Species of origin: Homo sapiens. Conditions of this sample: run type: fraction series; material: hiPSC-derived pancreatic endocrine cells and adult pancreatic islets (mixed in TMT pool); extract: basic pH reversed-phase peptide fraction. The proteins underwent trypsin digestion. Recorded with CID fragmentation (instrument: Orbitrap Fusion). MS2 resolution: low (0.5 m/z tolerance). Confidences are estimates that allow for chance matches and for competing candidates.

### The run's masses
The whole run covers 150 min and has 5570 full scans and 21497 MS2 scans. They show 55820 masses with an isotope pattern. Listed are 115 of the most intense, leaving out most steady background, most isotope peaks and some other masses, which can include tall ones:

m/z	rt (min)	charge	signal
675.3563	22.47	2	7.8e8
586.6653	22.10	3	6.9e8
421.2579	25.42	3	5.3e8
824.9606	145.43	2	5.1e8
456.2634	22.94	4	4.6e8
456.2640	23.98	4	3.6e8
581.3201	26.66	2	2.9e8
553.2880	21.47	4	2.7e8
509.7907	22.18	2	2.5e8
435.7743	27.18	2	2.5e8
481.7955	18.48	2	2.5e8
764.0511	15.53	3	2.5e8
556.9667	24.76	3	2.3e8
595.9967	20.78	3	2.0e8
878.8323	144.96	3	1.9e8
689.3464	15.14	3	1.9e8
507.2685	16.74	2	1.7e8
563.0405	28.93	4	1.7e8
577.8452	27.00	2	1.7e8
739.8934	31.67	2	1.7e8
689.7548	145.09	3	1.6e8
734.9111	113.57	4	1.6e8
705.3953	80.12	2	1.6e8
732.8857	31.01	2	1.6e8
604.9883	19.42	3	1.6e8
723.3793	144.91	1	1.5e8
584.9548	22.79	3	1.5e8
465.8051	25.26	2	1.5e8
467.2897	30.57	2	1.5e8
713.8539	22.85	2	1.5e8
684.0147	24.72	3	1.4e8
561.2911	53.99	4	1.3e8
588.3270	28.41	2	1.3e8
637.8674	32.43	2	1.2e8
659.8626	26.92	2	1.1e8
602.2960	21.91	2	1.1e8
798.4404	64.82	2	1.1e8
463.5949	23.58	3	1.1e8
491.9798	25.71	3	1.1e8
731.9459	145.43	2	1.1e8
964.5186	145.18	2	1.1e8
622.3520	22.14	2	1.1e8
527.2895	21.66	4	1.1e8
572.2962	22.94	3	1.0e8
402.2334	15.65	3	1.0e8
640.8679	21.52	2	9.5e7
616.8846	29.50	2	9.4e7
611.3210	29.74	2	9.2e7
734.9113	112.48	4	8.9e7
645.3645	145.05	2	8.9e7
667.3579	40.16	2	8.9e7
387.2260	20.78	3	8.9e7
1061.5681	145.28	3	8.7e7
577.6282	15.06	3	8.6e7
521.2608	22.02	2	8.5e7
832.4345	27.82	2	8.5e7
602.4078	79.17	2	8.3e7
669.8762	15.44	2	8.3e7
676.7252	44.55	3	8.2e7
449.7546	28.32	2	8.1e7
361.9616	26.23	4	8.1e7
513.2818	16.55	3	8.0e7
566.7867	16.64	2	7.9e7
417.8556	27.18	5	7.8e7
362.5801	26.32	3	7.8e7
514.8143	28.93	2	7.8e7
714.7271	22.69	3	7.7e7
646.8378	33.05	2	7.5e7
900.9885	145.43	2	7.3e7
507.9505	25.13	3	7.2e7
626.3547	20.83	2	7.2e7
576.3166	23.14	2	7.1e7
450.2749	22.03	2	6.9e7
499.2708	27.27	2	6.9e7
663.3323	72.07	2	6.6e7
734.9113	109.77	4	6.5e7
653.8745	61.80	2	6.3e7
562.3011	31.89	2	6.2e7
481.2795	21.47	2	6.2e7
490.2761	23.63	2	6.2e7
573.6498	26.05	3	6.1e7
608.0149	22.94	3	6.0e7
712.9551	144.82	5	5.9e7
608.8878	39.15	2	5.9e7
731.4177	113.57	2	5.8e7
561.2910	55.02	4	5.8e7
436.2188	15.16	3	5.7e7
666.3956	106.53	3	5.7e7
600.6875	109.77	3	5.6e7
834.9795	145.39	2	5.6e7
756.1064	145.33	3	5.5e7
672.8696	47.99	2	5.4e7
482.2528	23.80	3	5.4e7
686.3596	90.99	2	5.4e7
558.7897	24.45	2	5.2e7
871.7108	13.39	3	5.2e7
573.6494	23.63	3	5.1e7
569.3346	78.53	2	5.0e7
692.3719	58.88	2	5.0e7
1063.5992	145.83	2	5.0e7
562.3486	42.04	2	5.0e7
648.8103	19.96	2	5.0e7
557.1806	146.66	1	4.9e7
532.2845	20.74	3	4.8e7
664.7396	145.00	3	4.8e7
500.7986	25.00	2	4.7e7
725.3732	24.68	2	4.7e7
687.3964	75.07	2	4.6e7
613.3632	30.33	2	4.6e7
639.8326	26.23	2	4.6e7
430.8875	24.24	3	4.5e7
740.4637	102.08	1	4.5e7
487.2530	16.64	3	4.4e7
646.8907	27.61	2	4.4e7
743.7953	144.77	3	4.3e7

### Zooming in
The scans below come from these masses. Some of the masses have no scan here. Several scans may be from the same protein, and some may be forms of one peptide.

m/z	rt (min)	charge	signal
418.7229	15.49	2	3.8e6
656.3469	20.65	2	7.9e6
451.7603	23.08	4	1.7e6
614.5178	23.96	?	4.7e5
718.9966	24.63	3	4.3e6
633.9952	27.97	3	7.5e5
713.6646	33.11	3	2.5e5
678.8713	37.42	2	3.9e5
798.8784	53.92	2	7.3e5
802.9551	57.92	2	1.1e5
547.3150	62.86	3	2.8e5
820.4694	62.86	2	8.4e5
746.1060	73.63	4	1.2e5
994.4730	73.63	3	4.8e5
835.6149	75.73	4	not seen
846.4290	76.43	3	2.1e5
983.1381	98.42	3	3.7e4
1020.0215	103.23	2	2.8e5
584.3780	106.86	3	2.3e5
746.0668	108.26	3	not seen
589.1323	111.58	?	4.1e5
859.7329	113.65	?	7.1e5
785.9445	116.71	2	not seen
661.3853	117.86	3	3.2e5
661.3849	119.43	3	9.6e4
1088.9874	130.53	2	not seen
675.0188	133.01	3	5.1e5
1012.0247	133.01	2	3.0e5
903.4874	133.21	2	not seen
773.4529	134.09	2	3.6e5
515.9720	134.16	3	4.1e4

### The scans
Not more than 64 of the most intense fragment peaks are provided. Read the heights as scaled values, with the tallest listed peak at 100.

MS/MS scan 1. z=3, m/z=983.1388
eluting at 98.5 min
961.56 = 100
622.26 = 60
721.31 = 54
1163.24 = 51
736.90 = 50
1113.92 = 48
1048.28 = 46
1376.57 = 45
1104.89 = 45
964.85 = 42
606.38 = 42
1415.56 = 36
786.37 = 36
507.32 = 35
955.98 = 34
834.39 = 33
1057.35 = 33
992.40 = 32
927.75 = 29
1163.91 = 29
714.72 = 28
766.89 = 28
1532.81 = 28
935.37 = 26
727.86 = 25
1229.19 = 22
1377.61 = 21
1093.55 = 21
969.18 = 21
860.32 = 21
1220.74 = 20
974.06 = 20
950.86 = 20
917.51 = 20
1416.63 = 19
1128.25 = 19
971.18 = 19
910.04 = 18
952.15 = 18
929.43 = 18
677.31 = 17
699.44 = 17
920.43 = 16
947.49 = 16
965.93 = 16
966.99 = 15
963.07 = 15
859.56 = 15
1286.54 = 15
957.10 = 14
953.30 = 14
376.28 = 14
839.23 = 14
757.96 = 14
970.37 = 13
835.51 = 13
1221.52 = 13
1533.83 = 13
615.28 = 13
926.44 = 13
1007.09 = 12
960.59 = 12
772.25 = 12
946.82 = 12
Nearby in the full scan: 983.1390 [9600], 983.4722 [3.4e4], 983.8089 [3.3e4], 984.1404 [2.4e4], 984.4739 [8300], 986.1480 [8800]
Proposed peptide: [+229.1629]-HTQENC[+57.0215]ETWGVN[-17.0265]GETGTLVDMK[+229.1629]
Estimated probability: 0.70
From: T-complex protein 1 subunit gamma (CCT3, P49368), if the peptide is right
Fragment assignments:
376.28: y1
507.32: y2
615.28: b8²⁺
622.26: y3
721.31: y4
736.90: b10²⁺
757.96: y13-H2O²⁺
766.89: y13²⁺
786.37: b11²⁺
834.39: y5
835.51: y5 M+1
839.23: b5
860.32: y14²⁺
917.51: y6-H2O
927.75: b14²⁺
935.37: y6
992.40: y7
1007.09: b16²⁺
1057.35: b17²⁺
1093.55: y8
1104.89: b18-H2O²⁺
1113.92: b18²⁺
1163.24: b19²⁺
1286.54: b21²⁺
1376.57: y11
1377.61: y11 M+1
1415.56: b9
1416.63: b9 M+1
1532.81: y13
1533.83: y13 M+1

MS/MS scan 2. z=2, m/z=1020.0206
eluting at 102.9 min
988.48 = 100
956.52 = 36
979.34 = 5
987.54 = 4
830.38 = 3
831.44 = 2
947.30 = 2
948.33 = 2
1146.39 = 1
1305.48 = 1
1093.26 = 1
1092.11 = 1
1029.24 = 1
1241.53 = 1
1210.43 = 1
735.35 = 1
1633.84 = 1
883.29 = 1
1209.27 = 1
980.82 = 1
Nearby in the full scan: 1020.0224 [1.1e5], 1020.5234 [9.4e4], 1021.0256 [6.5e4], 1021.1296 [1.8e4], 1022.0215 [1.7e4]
Proposed peptide: [+229.1629]-IM[+15.9949]ASSPDM[+15.9949]DLATVSALR
Estimated probability: 0.60
From: Pyrroline-5-carboxylate reductase 1, mitochondrial (PYCR1, P32322), if the peptide is right
Fragment assignments:
830.38: y8
947.30: b7
948.33: b7 M+1

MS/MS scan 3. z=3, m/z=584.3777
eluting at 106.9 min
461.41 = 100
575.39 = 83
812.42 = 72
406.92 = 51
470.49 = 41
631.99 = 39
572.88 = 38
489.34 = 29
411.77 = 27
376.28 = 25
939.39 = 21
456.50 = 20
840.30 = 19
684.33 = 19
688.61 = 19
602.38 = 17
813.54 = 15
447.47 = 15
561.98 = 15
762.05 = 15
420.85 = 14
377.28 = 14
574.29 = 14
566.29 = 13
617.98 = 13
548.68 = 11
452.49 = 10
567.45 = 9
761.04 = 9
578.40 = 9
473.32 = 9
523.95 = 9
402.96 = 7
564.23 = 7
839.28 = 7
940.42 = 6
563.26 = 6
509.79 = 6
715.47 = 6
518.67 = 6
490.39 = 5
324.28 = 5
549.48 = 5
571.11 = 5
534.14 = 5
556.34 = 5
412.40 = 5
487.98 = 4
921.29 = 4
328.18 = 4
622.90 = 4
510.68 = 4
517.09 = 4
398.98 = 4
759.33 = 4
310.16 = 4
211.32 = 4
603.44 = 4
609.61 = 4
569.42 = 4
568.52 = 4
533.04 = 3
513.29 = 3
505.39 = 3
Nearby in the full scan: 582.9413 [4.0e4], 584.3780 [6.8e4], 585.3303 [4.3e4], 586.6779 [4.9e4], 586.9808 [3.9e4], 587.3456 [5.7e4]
Proposed peptide: [+229.1629]-VVSHTSVPLLLK[+229.1629]
Estimated probability: 0.99
From: Alpha-N-acetylgalactosaminide alpha-2,6-sialyltransferase 3 (ST6GALNAC3, Q8NDV1)
Fragment assignments:
376.28: y1
406.92: y5²⁺
411.77: b6-H2O²⁺
420.85: b6²⁺
456.50: y6²⁺
461.41: b7-H2O²⁺
470.49: b7²⁺
489.34: y2
490.39: y2 M+1
518.67: b8²⁺
566.29: b9-H2O²⁺
575.39: b9²⁺
578.40: precursor-H2O³⁺
602.38: y3
603.44: y3 M+1
631.99: b10²⁺
688.61: b11²⁺
715.47: y4
812.42: y5
813.54: y5 M+1
840.30: b6
939.39: b7
940.42: b7 M+1

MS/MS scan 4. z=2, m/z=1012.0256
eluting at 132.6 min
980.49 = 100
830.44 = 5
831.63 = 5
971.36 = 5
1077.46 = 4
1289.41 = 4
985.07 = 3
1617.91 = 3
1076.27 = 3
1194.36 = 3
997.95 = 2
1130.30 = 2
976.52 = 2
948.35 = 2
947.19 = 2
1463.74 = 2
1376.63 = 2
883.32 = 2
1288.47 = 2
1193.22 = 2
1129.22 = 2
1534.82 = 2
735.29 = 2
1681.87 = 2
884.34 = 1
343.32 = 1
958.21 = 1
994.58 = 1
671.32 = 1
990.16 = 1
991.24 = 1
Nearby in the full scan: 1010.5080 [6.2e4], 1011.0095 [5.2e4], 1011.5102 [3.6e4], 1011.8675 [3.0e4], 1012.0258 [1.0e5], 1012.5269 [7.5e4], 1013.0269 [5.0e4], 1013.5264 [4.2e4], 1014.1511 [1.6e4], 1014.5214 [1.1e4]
Proposed peptide: [+229.1629]-IM[+15.9949]ASSPDMDLATVSALR
Estimated probability: 0.90
From: Pyrroline-5-carboxylate reductase 1, mitochondrial (PYCR1, P32322)
Fragment assignments:
735.29: b5
830.44: y8
947.19: b7
1076.27: y10
1289.41: b10-NH3

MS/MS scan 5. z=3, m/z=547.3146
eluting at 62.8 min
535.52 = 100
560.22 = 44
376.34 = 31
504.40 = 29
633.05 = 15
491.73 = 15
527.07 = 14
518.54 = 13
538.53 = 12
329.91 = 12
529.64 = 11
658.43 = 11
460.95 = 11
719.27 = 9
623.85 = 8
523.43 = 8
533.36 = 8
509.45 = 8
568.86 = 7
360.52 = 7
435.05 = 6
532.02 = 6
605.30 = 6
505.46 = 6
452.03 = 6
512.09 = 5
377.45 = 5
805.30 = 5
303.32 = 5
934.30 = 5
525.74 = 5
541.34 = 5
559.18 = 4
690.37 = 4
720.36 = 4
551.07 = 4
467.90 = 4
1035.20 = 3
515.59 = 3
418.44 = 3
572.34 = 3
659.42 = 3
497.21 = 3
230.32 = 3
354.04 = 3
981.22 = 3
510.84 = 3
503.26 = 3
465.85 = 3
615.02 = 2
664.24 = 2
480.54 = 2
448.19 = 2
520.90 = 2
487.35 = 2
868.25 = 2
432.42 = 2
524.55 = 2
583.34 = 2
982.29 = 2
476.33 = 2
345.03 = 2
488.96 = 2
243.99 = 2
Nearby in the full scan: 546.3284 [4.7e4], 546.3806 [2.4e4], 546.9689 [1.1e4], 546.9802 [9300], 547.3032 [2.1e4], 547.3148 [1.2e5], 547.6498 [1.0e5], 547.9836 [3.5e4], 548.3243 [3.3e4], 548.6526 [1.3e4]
Proposed peptide: [+229.1629]-ILAYDETTQK[+229.1629]
Estimated probability: 0.99
From: Inactive dipeptidyl peptidase 10 (DPP10, Q8N608)
Fragment assignments:
376.34: y1
377.45: y1 M+1
418.44: y5²⁺
504.40: y2
505.46: y2 M+1
518.54: b7²⁺
560.22: b8-H2O²⁺
568.86: b8²⁺
605.30: y3
623.85: b9-H2O²⁺
633.05: b9²⁺
690.37: b4

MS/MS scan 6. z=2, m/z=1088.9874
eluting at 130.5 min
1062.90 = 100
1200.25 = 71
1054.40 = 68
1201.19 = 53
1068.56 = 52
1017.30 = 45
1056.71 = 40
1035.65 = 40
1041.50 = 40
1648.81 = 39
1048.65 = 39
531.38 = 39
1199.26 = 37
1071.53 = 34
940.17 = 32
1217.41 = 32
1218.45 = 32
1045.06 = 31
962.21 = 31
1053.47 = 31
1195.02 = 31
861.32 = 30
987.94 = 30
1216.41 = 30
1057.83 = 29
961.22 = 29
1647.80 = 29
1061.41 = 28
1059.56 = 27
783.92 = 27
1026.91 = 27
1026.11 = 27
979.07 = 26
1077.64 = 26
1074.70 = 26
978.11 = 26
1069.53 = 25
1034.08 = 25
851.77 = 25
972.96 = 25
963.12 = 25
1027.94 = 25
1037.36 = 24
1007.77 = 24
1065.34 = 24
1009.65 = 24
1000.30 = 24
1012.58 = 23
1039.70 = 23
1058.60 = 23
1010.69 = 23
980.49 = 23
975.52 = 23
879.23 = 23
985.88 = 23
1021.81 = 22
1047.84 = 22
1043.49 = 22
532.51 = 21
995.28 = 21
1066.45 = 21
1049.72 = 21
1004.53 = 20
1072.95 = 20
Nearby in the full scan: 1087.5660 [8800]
Proposed peptide: [+229.1629]-SVDC[+57.0215]TSVPEWFMSSC[+57.0215]R
Estimated probability: 0.90
From: tRNA (32-2'-O)-methyltransferase regulator THADA (THADA, Q6YHU6)
Fragment assignments:
531.38: b3
861.32: b6-H2O
879.23: b6
1199.26: y9

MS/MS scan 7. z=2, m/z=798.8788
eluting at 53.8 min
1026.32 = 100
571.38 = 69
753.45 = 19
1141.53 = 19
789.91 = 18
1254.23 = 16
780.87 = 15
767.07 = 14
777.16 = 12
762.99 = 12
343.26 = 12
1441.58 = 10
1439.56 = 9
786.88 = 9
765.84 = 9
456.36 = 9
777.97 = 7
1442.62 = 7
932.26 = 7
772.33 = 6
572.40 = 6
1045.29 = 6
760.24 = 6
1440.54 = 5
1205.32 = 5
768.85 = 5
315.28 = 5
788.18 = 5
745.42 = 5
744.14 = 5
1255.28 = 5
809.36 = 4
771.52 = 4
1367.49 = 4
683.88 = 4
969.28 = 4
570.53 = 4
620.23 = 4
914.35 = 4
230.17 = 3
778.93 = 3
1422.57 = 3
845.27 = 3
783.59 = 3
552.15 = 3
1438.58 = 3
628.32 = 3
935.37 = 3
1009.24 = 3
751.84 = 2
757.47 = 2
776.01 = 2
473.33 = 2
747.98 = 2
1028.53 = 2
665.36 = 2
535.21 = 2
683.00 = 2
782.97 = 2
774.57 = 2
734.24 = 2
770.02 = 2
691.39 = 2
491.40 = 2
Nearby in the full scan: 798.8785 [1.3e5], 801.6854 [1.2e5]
Proposed peptide: [+229.1629]-LLDGC[+57.0215]GSLC[+57.0215]C[+57.0215]GR
Estimated probability: 0.99
From: Protein Wnt-10b (WNT10B, O00744)
Fragment assignments:
315.28: a1
343.26: b1
456.36: b2
535.21: y4-NH3
552.15: y4
571.38: b3
572.40: b3 M+1
628.32: b4
665.36: y5
734.24: y6-H2O
760.24: a5
788.18: b5
789.91: precursor-H2O²⁺
809.36: y7
845.27: b6
914.35: b7-H2O
932.26: b7
969.28: y8
1009.24: y9-NH3
1026.32: y9
1045.29: b8
1141.53: y10
1254.23: y11
1255.28: y11 M+1
1422.57: b11

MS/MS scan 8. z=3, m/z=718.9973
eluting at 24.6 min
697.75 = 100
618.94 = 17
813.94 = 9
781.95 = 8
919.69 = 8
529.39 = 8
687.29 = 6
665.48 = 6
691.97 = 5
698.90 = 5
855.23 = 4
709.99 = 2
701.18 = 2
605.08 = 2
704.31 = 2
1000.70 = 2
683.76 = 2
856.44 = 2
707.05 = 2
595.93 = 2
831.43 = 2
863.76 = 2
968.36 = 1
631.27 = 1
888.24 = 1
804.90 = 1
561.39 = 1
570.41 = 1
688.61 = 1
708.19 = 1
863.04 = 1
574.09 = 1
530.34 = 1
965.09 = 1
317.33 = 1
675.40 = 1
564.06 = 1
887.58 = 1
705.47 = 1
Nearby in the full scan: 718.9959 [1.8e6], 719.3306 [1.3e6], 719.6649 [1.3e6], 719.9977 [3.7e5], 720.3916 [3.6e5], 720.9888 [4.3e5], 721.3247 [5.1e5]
Proposed peptide: [+229.1629]-SPDFC[+57.0215]ERDPTM[+15.9949]GSPGTR
Estimated probability: 0.90
From: Protein Wnt-10b (WNT10B, O00744)
Fragment assignments:
529.39: b3
530.34: b3 M+1
618.94: b8²⁺
704.31: y7-NH3
705.47: y7-NH3 M+1
813.94: y14²⁺

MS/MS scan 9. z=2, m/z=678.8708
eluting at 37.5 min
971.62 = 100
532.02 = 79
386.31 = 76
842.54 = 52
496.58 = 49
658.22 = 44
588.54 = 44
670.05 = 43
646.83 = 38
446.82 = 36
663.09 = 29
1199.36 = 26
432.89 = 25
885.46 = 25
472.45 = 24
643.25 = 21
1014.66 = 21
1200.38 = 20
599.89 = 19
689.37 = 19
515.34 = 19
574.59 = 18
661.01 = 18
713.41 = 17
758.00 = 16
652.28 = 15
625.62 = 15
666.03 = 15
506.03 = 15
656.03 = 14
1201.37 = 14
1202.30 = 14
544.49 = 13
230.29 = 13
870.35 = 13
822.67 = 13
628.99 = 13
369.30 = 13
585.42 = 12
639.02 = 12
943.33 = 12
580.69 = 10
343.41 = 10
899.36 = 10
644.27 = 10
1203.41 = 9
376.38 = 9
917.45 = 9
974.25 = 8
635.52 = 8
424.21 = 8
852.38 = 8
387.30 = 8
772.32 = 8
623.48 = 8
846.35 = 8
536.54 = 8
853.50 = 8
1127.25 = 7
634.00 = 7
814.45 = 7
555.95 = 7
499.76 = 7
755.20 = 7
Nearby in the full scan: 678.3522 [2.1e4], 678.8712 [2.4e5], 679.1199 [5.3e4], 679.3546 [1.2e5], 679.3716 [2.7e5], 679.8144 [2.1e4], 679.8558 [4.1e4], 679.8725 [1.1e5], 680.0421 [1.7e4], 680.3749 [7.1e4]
Proposed peptide: [+229.1629]-LELQEEPGGR
Estimated probability: 0.99
From: Cadherin EGF LAG seven-pass G-type receptor 3 (CELSR3, Q9NYQ7)
Fragment assignments:
343.41: b1
369.30: y4-NH3
386.31: y4
387.30: y4 M+1
472.45: b2
515.34: y5
585.42: b3
670.05: precursor-H2O²⁺
713.41: b4
772.32: y7
842.54: b5
885.46: y8
971.62: b6
1014.66: y9

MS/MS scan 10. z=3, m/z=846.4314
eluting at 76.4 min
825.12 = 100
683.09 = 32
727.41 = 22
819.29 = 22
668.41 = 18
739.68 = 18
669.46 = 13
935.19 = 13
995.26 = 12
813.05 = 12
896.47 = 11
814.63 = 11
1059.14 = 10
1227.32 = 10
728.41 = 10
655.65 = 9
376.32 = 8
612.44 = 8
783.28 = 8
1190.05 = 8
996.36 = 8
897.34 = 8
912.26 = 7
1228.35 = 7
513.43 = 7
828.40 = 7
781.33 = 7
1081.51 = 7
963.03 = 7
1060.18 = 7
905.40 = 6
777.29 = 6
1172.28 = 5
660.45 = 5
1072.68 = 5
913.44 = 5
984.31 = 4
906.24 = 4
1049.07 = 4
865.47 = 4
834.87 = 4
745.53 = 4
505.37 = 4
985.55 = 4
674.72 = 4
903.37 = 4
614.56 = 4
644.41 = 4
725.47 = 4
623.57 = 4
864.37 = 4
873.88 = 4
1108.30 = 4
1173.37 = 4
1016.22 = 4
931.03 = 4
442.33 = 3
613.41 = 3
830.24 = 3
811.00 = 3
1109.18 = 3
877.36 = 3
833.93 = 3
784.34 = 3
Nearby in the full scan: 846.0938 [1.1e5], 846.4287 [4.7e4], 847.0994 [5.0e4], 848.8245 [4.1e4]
Proposed peptide: [+229.1629]-RPWHEYEHNFQ[+0.9840]IMYK[+229.1629]
Estimated probability: 0.70
From: Mitogen-activated protein kinase kinase kinase 4 (MAP3K4, Q9Y6R4), if the peptide is right
Fragment assignments:
655.65: y8²⁺
683.09: b8²⁺
739.68: b9²⁺
783.28: y4
784.34: y4 M+1
813.05: b10²⁺
912.26: y5
913.44: y5 M+1
935.19: b5 or y12²⁺
1059.14: y6
1060.18: y6 M+1
1227.32: b7
1228.35: b7 M+1

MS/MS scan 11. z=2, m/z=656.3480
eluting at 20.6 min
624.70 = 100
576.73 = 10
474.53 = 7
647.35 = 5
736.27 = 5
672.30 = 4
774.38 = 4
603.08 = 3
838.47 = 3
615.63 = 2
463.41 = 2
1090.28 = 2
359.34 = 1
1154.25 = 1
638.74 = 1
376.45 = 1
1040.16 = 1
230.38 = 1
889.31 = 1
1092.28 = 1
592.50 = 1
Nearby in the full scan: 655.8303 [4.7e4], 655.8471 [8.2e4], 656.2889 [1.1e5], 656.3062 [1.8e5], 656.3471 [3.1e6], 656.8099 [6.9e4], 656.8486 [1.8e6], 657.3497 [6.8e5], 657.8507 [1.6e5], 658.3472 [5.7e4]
Proposed peptide: [+229.1629]-EDM[+15.9949]DISK[+229.1629]
Estimated probability: 0.99
From: Nuclear autoantigenic sperm protein (NASP, P49321)
Fragment assignments:
376.45: y1
463.41: y2
474.53: b2
576.73: y3
647.35: precursor-H2O²⁺
736.27: b4
838.47: y5

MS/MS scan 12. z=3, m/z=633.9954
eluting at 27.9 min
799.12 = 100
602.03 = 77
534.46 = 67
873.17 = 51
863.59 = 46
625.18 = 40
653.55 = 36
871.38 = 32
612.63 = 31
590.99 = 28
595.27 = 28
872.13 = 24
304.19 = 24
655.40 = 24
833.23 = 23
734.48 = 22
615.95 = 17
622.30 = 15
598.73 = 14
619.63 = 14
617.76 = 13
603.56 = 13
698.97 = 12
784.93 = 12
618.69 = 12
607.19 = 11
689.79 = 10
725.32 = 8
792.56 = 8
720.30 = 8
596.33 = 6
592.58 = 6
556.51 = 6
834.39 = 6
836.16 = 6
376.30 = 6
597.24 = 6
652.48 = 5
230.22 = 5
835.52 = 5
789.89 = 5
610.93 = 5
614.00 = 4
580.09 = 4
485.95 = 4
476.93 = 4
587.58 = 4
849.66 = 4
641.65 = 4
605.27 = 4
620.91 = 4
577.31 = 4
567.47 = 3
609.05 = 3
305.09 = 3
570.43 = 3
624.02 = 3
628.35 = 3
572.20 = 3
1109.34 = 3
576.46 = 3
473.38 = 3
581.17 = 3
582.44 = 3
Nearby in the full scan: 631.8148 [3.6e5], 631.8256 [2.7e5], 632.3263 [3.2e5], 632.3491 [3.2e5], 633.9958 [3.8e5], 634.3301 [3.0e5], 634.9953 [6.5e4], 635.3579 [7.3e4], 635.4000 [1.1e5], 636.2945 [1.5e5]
Proposed peptide: [+229.1629]-SYN[+0.9840]K[+229.1629]DLESAEER
Estimated probability: 0.99
From: 26S proteasome non-ATPase regulatory subunit 3 (PSMD3, O43242)
Fragment assignments:
304.19: y2
534.46: b5²⁺
590.99: b6²⁺ or y5
595.27: b3
596.33: b3 M+1
653.55: y9²⁺
655.40: b7²⁺
689.79: b8-H2O²⁺
698.97: b8²⁺
720.30: y6
725.32: b9-H2O²⁺
734.48: b9²⁺
792.56: y11²⁺
799.12: b10²⁺
833.23: y7
834.39: y7 M+1
863.59: b11²⁺

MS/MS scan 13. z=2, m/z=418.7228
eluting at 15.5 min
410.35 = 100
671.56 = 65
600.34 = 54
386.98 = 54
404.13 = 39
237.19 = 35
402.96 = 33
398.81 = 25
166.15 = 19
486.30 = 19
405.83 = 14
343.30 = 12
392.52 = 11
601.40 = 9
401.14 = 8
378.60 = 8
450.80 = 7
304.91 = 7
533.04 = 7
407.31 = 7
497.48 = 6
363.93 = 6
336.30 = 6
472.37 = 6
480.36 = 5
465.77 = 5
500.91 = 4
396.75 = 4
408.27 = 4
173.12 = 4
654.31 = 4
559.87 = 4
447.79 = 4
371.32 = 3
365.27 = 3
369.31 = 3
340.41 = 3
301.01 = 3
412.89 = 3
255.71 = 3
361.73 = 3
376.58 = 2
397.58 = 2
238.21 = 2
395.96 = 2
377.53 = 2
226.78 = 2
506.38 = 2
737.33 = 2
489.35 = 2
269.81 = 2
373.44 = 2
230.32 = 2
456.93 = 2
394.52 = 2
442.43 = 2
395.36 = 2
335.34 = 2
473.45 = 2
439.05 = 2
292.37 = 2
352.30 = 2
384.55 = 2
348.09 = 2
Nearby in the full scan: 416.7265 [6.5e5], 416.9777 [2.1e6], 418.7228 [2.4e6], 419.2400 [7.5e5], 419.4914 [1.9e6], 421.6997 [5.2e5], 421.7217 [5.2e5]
Proposed peptide: unassigned

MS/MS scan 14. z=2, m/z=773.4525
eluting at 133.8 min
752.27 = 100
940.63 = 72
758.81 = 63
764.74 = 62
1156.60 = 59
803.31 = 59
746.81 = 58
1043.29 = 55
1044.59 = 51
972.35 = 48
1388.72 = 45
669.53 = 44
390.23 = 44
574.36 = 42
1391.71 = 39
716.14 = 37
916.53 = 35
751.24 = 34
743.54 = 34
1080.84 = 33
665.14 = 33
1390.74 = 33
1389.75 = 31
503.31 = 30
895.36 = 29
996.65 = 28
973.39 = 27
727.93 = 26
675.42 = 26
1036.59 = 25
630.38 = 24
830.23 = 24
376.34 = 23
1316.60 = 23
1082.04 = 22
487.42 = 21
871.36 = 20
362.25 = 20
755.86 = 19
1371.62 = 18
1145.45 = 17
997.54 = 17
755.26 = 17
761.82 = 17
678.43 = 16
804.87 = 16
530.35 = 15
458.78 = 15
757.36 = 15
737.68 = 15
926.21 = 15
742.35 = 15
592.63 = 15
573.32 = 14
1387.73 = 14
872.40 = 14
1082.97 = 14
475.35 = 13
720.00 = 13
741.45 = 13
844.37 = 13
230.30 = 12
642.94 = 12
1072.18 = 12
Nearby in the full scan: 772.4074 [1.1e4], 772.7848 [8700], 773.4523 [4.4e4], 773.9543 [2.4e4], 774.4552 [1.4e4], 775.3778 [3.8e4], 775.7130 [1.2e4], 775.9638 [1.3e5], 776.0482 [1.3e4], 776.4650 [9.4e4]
Proposed peptide: [+229.1629]-C[+57.0215]LATQLGATLLR
Estimated probability: 0.99
From: Fidgetin-like protein 2 (FIGNL2, A6NMB9)
Fragment assignments:
362.25: a1
390.23: b1
475.35: a2
503.31: b2
573.32: y5
574.36: b3
630.38: y6
675.42: b4
743.54: y7
764.74: precursor-H2O²⁺
803.31: b5
916.53: b6
1044.59: b8
1156.60: y11

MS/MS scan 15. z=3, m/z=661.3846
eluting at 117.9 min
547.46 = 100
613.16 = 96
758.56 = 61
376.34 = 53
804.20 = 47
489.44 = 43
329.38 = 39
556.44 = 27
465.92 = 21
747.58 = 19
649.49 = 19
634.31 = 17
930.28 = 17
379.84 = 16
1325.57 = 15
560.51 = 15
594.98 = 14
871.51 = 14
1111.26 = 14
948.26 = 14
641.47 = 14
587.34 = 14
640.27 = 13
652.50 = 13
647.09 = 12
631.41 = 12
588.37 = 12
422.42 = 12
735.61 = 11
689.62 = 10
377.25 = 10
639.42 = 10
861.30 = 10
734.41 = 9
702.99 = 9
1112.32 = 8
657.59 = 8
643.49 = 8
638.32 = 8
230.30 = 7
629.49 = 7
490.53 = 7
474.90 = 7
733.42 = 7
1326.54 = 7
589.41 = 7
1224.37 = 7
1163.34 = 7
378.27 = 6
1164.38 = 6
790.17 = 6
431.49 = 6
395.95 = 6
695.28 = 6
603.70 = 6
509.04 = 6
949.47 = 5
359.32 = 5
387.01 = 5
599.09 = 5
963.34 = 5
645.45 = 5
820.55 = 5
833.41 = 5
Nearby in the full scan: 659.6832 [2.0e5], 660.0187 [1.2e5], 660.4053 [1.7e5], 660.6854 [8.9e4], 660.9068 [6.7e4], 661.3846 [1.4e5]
Proposed peptide: [+229.1629]-VNM[+15.9949]VTASYITPALK[+229.1629]
Estimated probability: 0.99
From: Alpha-aminoadipic semialdehyde synthase, mitochondrial (AASS, Q9UDR5)
Fragment assignments:
329.38: b1
359.32: y1-NH3
376.34: y1
377.25: y1 M+1
379.84: y5²⁺
465.92: b7-H2O²⁺
474.90: b7²⁺
489.44: y2
490.53: y2 M+1
509.04: y7-H2O²⁺
547.46: b8-H2O²⁺
556.44: b8²⁺
560.51: y3
613.16: b9²⁺
639.42: y4-H2O
657.59: y4
689.62: b4
702.99: b11-H2O²⁺
747.58: b12²⁺
758.56: y5
804.20: b13²⁺
861.30: b6
871.51: y6
1325.57: b10
1326.54: b10 M+1

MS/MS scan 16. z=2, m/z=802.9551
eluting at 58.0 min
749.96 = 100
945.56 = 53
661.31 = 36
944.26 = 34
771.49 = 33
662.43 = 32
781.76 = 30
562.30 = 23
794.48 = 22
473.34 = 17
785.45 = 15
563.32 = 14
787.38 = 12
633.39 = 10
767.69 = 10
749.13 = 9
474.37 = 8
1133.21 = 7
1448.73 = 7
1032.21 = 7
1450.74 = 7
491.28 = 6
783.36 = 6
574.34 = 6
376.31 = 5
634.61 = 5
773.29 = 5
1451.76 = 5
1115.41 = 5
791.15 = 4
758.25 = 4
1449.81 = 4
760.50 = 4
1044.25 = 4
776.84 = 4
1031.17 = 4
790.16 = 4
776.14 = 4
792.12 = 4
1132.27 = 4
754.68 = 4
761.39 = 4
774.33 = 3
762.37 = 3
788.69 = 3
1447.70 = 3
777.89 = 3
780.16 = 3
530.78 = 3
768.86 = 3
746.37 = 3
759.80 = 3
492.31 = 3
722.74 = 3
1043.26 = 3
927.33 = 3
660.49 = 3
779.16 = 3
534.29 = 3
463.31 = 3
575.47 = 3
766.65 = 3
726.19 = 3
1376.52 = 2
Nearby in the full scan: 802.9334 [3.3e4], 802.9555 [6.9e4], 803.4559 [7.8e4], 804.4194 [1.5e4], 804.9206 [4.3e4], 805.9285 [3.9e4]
Proposed peptide: [+229.1629]-GGFAVPSGETPK[+229.1629]
Estimated probability: 0.99
From: Fidgetin-like protein 2 (FIGNL2, A6NMB9)
Fragment assignments:
376.31: y1
463.31: a3
473.34: y2
491.28: b3
534.29: a4
562.30: b4
574.34: y3
575.47: y3 M+1
633.39: a5
661.31: b5
760.50: y5
944.26: y7

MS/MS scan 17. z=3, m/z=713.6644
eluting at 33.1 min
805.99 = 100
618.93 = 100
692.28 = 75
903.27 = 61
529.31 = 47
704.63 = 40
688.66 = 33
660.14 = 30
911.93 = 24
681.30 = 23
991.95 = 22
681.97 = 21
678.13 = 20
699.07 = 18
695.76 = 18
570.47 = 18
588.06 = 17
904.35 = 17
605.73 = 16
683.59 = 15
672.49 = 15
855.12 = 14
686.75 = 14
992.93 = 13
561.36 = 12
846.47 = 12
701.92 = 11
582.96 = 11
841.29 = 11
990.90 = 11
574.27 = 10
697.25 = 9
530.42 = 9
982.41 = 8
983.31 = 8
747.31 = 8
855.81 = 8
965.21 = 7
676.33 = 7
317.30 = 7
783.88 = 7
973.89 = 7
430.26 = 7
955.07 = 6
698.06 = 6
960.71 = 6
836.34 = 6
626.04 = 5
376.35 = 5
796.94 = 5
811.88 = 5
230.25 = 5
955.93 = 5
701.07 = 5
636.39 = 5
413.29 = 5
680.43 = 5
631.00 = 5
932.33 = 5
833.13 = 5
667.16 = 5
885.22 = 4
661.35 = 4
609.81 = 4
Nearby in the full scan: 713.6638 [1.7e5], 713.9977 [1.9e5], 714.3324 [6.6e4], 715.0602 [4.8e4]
Against scan 8, the neutral mass is about 16.00 Da lighter. The peaks in common include that scan's b3 and b8²⁺. Moved by the same mass, divided by the ion's charge: that scan's y14²⁺ to 805.99.
Proposed peptide: [+229.1629]-SPDFC[+57.0215]ERDPTMGSPGTR
Estimated probability: 0.99
From: Protein Wnt-10b (WNT10B, O00744)
Fragment assignments:
430.26: y4
529.31: b3
530.42: b3 M+1
561.36: b7²⁺
574.27: y6
588.06: y11²⁺
618.93: b8²⁺
667.16: b9²⁺
676.33: b4
805.99: y14²⁺
811.88: b12²⁺
836.34: b5
846.47: b13-H2O²⁺
903.27: y9
904.35: y9 M+1
911.93: y16²⁺
932.33: b15²⁺
965.21: b6

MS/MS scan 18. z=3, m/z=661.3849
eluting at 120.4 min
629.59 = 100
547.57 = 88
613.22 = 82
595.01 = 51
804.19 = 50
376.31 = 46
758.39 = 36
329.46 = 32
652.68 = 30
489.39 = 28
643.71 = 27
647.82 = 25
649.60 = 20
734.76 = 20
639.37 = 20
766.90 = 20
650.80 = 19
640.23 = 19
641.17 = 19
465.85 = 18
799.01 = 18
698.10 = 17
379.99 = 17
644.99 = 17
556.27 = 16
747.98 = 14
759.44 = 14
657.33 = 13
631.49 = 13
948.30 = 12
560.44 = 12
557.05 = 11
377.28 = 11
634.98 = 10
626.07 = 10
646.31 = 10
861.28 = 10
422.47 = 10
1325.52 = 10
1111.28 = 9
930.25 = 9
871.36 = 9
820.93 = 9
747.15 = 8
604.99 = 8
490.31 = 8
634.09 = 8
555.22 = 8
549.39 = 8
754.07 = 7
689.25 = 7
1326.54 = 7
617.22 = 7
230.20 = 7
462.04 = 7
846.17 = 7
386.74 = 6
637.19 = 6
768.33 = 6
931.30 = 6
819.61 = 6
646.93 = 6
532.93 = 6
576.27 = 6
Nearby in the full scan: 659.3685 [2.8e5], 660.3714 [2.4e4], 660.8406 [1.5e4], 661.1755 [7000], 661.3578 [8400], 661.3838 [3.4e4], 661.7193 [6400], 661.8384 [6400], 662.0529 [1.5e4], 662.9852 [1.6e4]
Same precursor as scan 15, but 3 min later. Recurring here: scan 15's b13²⁺, y1, y2, y3, y4, y5, y5²⁺ and y6.
Proposed peptide: [+229.1629]-VNM[+15.9949]VTASYITPALK[+229.1629]
Estimated probability: 0.99
From: Alpha-aminoadipic semialdehyde synthase, mitochondrial (AASS, Q9UDR5)
Fragment assignments:
329.46: y4²⁺ or b1
376.31: y1
377.28: y1 M+1
379.99: y5²⁺
465.85: b7-H2O²⁺
489.39: y2
490.31: y2 M+1
547.57: b8-H2O²⁺
556.27: b8²⁺
560.44: y3
613.22: b9²⁺
647.82: y10²⁺
657.33: y4
689.25: b4
758.39: y5
759.44: y5 M+1
804.19: b13²⁺
871.36: y6
1325.52: b10
1326.54: b10 M+1

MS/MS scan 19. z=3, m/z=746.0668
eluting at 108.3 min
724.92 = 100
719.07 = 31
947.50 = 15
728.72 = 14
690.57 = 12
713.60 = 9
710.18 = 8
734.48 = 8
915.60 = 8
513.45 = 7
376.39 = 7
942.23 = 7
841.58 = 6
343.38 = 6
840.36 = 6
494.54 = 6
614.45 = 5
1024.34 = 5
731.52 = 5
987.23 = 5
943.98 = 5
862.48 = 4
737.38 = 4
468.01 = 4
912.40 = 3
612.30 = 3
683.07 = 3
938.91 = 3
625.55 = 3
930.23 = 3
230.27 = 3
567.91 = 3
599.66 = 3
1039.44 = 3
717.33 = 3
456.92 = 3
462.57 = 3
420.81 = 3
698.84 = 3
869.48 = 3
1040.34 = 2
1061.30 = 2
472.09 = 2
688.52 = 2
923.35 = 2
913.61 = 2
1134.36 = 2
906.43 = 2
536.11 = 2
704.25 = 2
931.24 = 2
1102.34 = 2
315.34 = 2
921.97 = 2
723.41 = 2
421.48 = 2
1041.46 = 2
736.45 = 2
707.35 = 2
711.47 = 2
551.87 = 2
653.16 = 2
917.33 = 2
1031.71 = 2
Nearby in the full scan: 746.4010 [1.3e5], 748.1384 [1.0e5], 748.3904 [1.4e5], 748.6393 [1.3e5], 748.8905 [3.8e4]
Proposed peptide: [+229.1629]-LPTAEVM[+15.9949]FC[+57.0215]TLNTHK[+229.1629]
Estimated probability: 0.99
From: PDZ domain-containing protein GIPC1 (GIPC1, O14908)
Fragment assignments:
343.38: b1
376.39: y1
494.54: b7²⁺
567.91: b8²⁺
614.45: y3
625.55: y8²⁺
713.60: a5
728.72: y4
841.58: y5
862.48: b13²⁺
947.50: y14²⁺

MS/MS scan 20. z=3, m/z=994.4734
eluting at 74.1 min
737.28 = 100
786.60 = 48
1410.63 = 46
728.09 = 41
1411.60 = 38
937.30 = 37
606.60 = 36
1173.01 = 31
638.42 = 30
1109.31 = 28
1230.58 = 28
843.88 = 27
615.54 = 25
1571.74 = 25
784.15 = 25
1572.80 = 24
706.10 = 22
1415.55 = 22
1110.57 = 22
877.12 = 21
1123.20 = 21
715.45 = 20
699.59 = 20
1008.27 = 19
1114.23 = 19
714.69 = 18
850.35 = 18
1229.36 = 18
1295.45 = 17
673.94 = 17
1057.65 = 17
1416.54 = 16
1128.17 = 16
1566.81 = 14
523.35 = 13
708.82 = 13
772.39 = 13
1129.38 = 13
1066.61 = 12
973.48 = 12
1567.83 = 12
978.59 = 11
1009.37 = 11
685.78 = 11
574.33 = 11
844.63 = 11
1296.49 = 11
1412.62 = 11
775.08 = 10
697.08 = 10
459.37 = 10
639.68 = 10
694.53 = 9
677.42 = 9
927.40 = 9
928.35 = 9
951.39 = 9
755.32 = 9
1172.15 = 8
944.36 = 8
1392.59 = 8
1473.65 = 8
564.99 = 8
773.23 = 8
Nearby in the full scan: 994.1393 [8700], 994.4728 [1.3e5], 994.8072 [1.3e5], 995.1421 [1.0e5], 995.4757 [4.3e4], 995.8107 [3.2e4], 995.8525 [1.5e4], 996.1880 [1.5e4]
Proposed peptide: [+229.1629]-HTQENC[+57.0215]ETWGVN[+0.9840]GETGTLVDM[+15.9949]K[+229.1629]
Estimated probability: 0.85
Close rivals: [+229.1629]-HTQEN[+0.9840]C[+57.0215]ETWGVNGETGTLVDM[+15.9949]K[+229.1629], probability 0.05
Positional isomers that this scan does not fully resolve.
From: T-complex protein 1 subunit gamma (CCT3, P49368)
Fragment assignments (best match):
523.35: y2
564.99: b7²⁺
615.54: b8²⁺
638.42: y3
706.10: y11²⁺
737.28: y4
755.32: y12²⁺
784.15: y13²⁺
786.60: b11²⁺
843.88: b12²⁺
850.35: y5
877.12: y14²⁺
927.40: y15²⁺
937.30: b14²⁺
951.39: y6
978.59: b15-H2O²⁺
1008.27: y7
1009.37: y7 M+1
1057.65: b17-H2O²⁺
1066.61: b17²⁺
1109.31: y8
1123.20: b18²⁺
1173.01: b19²⁺
1229.36: b8
1295.45: y10
1296.49: y10 M+1
1392.59: y11-H2O
1410.63: y11
1411.60: y11 M+1
1415.55: b9
1416.54: b9 M+1
1566.81: y13
1567.83: y13 M+1
1571.74: b11
1572.80: b11 M+1

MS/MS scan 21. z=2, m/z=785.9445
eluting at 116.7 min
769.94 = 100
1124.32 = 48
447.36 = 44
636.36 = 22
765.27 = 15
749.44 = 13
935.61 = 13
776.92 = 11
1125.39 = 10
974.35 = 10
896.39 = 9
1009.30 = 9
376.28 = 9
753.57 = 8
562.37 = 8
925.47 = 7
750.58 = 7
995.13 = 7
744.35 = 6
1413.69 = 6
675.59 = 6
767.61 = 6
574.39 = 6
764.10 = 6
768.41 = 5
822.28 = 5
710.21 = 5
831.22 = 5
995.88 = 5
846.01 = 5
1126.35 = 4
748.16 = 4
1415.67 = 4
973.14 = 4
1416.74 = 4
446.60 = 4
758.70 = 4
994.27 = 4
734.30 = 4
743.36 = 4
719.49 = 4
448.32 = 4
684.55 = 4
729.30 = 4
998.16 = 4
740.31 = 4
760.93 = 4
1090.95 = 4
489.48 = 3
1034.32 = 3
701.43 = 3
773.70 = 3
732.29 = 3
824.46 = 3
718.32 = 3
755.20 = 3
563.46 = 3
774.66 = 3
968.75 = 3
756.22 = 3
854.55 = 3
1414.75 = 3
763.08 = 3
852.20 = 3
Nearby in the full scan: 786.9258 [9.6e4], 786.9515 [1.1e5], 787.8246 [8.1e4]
Proposed peptide: [+229.1629]-GAYDIFLN[+0.9840]AK[+229.1629]
Estimated probability: 0.98
From: Leucine-rich PPR motif-containing protein, mitochondrial (LRPPRC, P42704)
Fragment assignments:
376.28: y1
447.36: y2
448.32: y2 M+1
562.37: y3
563.46: y3 M+1
636.36: b4
675.59: y4
749.44: b5
750.58: b5 M+1
776.92: precursor-H2O²⁺
896.39: b6
935.61: y6

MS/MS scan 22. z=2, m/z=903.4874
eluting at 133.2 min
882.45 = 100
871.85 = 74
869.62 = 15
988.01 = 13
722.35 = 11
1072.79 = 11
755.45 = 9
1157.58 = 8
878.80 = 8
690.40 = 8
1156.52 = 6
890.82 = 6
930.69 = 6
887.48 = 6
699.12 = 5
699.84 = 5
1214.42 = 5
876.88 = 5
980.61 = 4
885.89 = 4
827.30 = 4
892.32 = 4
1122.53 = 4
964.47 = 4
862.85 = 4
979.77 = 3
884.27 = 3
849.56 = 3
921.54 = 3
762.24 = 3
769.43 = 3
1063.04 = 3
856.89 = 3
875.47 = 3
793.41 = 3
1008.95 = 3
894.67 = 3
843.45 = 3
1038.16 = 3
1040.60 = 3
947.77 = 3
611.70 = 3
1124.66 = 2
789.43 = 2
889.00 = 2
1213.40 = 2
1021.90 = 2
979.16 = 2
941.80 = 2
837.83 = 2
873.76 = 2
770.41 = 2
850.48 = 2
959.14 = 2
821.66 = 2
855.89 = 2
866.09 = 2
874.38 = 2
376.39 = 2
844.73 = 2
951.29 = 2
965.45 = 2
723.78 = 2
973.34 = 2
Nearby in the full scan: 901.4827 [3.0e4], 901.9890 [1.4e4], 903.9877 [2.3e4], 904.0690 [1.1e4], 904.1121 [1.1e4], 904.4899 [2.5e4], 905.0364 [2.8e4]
Proposed peptide: [+229.1629]-DM[+15.9949]TPYALPVIGEVR
Estimated probability: 0.45
From: WD repeat and coiled-coil-containing protein (WDCP, Q9H6R7), if the peptide is right
Fragment assignments:
690.40: b4
722.35: y13-H2O²⁺
769.43: y7
882.45: y8

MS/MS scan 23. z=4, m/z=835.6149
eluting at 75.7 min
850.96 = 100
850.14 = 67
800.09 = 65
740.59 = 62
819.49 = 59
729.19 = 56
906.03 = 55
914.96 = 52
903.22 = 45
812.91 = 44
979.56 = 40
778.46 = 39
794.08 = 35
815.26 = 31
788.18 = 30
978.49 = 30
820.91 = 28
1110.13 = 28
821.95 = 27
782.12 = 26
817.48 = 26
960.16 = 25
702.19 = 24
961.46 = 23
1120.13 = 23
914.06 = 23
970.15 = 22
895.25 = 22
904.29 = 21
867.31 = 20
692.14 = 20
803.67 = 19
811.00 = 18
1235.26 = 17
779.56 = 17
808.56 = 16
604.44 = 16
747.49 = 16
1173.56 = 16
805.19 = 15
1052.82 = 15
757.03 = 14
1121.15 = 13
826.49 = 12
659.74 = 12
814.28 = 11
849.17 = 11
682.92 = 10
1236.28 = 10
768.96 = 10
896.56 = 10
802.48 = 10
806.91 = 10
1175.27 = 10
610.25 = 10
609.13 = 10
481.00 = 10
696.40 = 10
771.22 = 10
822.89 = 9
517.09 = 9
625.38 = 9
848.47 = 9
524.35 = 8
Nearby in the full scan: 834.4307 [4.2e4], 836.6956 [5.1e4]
Proposed peptide: [+229.1629]-FFTDYGC[+57.0215]DM[+15.9949]EQGSVC[+57.0215]TYHPGAVHC[+57.0215]VR picked at isotope +1
Estimated probability: 0.85
Close rivals: [+229.1629]-FFTDYGC[+57.0215]DM[+15.9949]EQ[+0.9840]GSVC[+57.0215]TYHPGAVHC[+57.0215]VR, probability 0.15
The extra dalton could be deamidation or an isotope peak.
From: Sushi domain-containing protein 2 (SUSD2, Q9UGT4)
Fragment assignments (best match):
778.46: y13²⁺
850.14: y15²⁺
895.25: y8
903.22: b5
904.29: b5 M+1
960.16: b6
1110.13: y19²⁺
1120.13: b7
1121.15: b7 M+1
1235.26: b8
1236.28: b8 M+1

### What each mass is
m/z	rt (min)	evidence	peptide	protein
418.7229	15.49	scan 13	unassigned	-
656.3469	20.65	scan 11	[+229.1629]-EDM[+15.9949]DISK[+229.1629]	NASP
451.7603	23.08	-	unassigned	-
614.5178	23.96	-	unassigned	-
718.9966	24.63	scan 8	[+229.1629]-SPDFC[+57.0215]ERDPTM[+15.9949]GSPGTR	WNT10B
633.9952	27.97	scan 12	[+229.1629]-SYN[+0.9840]K[+229.1629]DLESAEER	PSMD3
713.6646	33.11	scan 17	[+229.1629]-SPDFC[+57.0215]ERDPTMGSPGTR	WNT10B
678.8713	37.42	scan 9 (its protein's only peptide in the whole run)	[+229.1629]-LELQEEPGGR	CELSR3 (rests on one peptide)
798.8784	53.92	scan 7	[+229.1629]-LLDGC[+57.0215]GSLC[+57.0215]C[+57.0215]GR	WNT10B
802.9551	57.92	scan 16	[+229.1629]-GGFAVPSGETPK[+229.1629]	FIGNL2
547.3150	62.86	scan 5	[+229.1629]-ILAYDETTQK[+229.1629]	DPP10
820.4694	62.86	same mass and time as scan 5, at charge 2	[+229.1629]-ILAYDETTQK[+229.1629]	DPP10
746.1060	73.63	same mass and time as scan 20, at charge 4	[+229.1629]-HTQENC[+57.0215]ETWGVN[+0.9840]GETGTLVDM[+15.9949]K[+229.1629] (site uncertain)	CCT3
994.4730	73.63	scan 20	[+229.1629]-HTQENC[+57.0215]ETWGVN[+0.9840]GETGTLVDM[+15.9949]K[+229.1629] (site uncertain)	CCT3
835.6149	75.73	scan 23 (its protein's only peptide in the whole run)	[+229.1629]-FFTDYGC[+57.0215]DM[+15.9949]EQGSVC[+57.0215]TYHPGAVHC[+57.0215]VR picked at isotope +1	SUSD2 (rests on one peptide)
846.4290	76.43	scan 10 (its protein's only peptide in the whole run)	[+229.1629]-RPWHEYEHNFQ[+0.9840]IMYK[+229.1629] (uncertain)	MAP3K4, if the peptide is right (rests on one peptide)
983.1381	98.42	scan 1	[+229.1629]-HTQENC[+57.0215]ETWGVN[-17.0265]GETGTLVDMK[+229.1629] (uncertain)	CCT3, if the peptide is right
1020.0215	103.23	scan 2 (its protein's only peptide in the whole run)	[+229.1629]-IM[+15.9949]ASSPDM[+15.9949]DLATVSALR (uncertain)	PYCR1, if the peptide is right (rests on one peptide)
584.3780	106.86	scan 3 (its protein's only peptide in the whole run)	[+229.1629]-VVSHTSVPLLLK[+229.1629]	ST6GALNAC3 (rests on one peptide)
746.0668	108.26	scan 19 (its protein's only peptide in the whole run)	[+229.1629]-LPTAEVM[+15.9949]FC[+57.0215]TLNTHK[+229.1629]	GIPC1 (rests on one peptide)
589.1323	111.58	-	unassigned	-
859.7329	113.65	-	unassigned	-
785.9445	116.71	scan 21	[+229.1629]-GAYDIFLN[+0.9840]AK[+229.1629]	LRPPRC
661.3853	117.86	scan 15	[+229.1629]-VNM[+15.9949]VTASYITPALK[+229.1629]	AASS
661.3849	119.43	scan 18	[+229.1629]-VNM[+15.9949]VTASYITPALK[+229.1629]	AASS
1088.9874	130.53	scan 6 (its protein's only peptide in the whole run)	[+229.1629]-SVDC[+57.0215]TSVPEWFMSSC[+57.0215]R	THADA (rests on one peptide)
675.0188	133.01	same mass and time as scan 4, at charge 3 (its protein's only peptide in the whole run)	[+229.1629]-IM[+15.9949]ASSPDMDLATVSALR	PYCR1 (rests on one peptide)
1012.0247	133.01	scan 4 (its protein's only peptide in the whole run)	[+229.1629]-IM[+15.9949]ASSPDMDLATVSALR	PYCR1 (rests on one peptide)
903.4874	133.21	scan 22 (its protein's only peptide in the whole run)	[+229.1629]-DM[+15.9949]TPYALPVIGEVR (only a guess)	WDCP, if the peptide is right (rests on one peptide)
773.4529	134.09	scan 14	[+229.1629]-C[+57.0215]LATQLGATLLR	FIGNL2
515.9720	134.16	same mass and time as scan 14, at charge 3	[+229.1629]-C[+57.0215]LATQLGATLLR	FIGNL2

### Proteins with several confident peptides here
- Scans 7, 8 and 17: 2 peptides of Protein Wnt-10b (WNT10B, O00744). These scans cover residues 314-330 and 340-351 of its 389 residues.
- Scans 14 and 16: 2 peptides of Fidgetin-like protein 2 (FIGNL2, A6NMB9). These scans cover residues 357-368 and 444-455 of its 653 residues.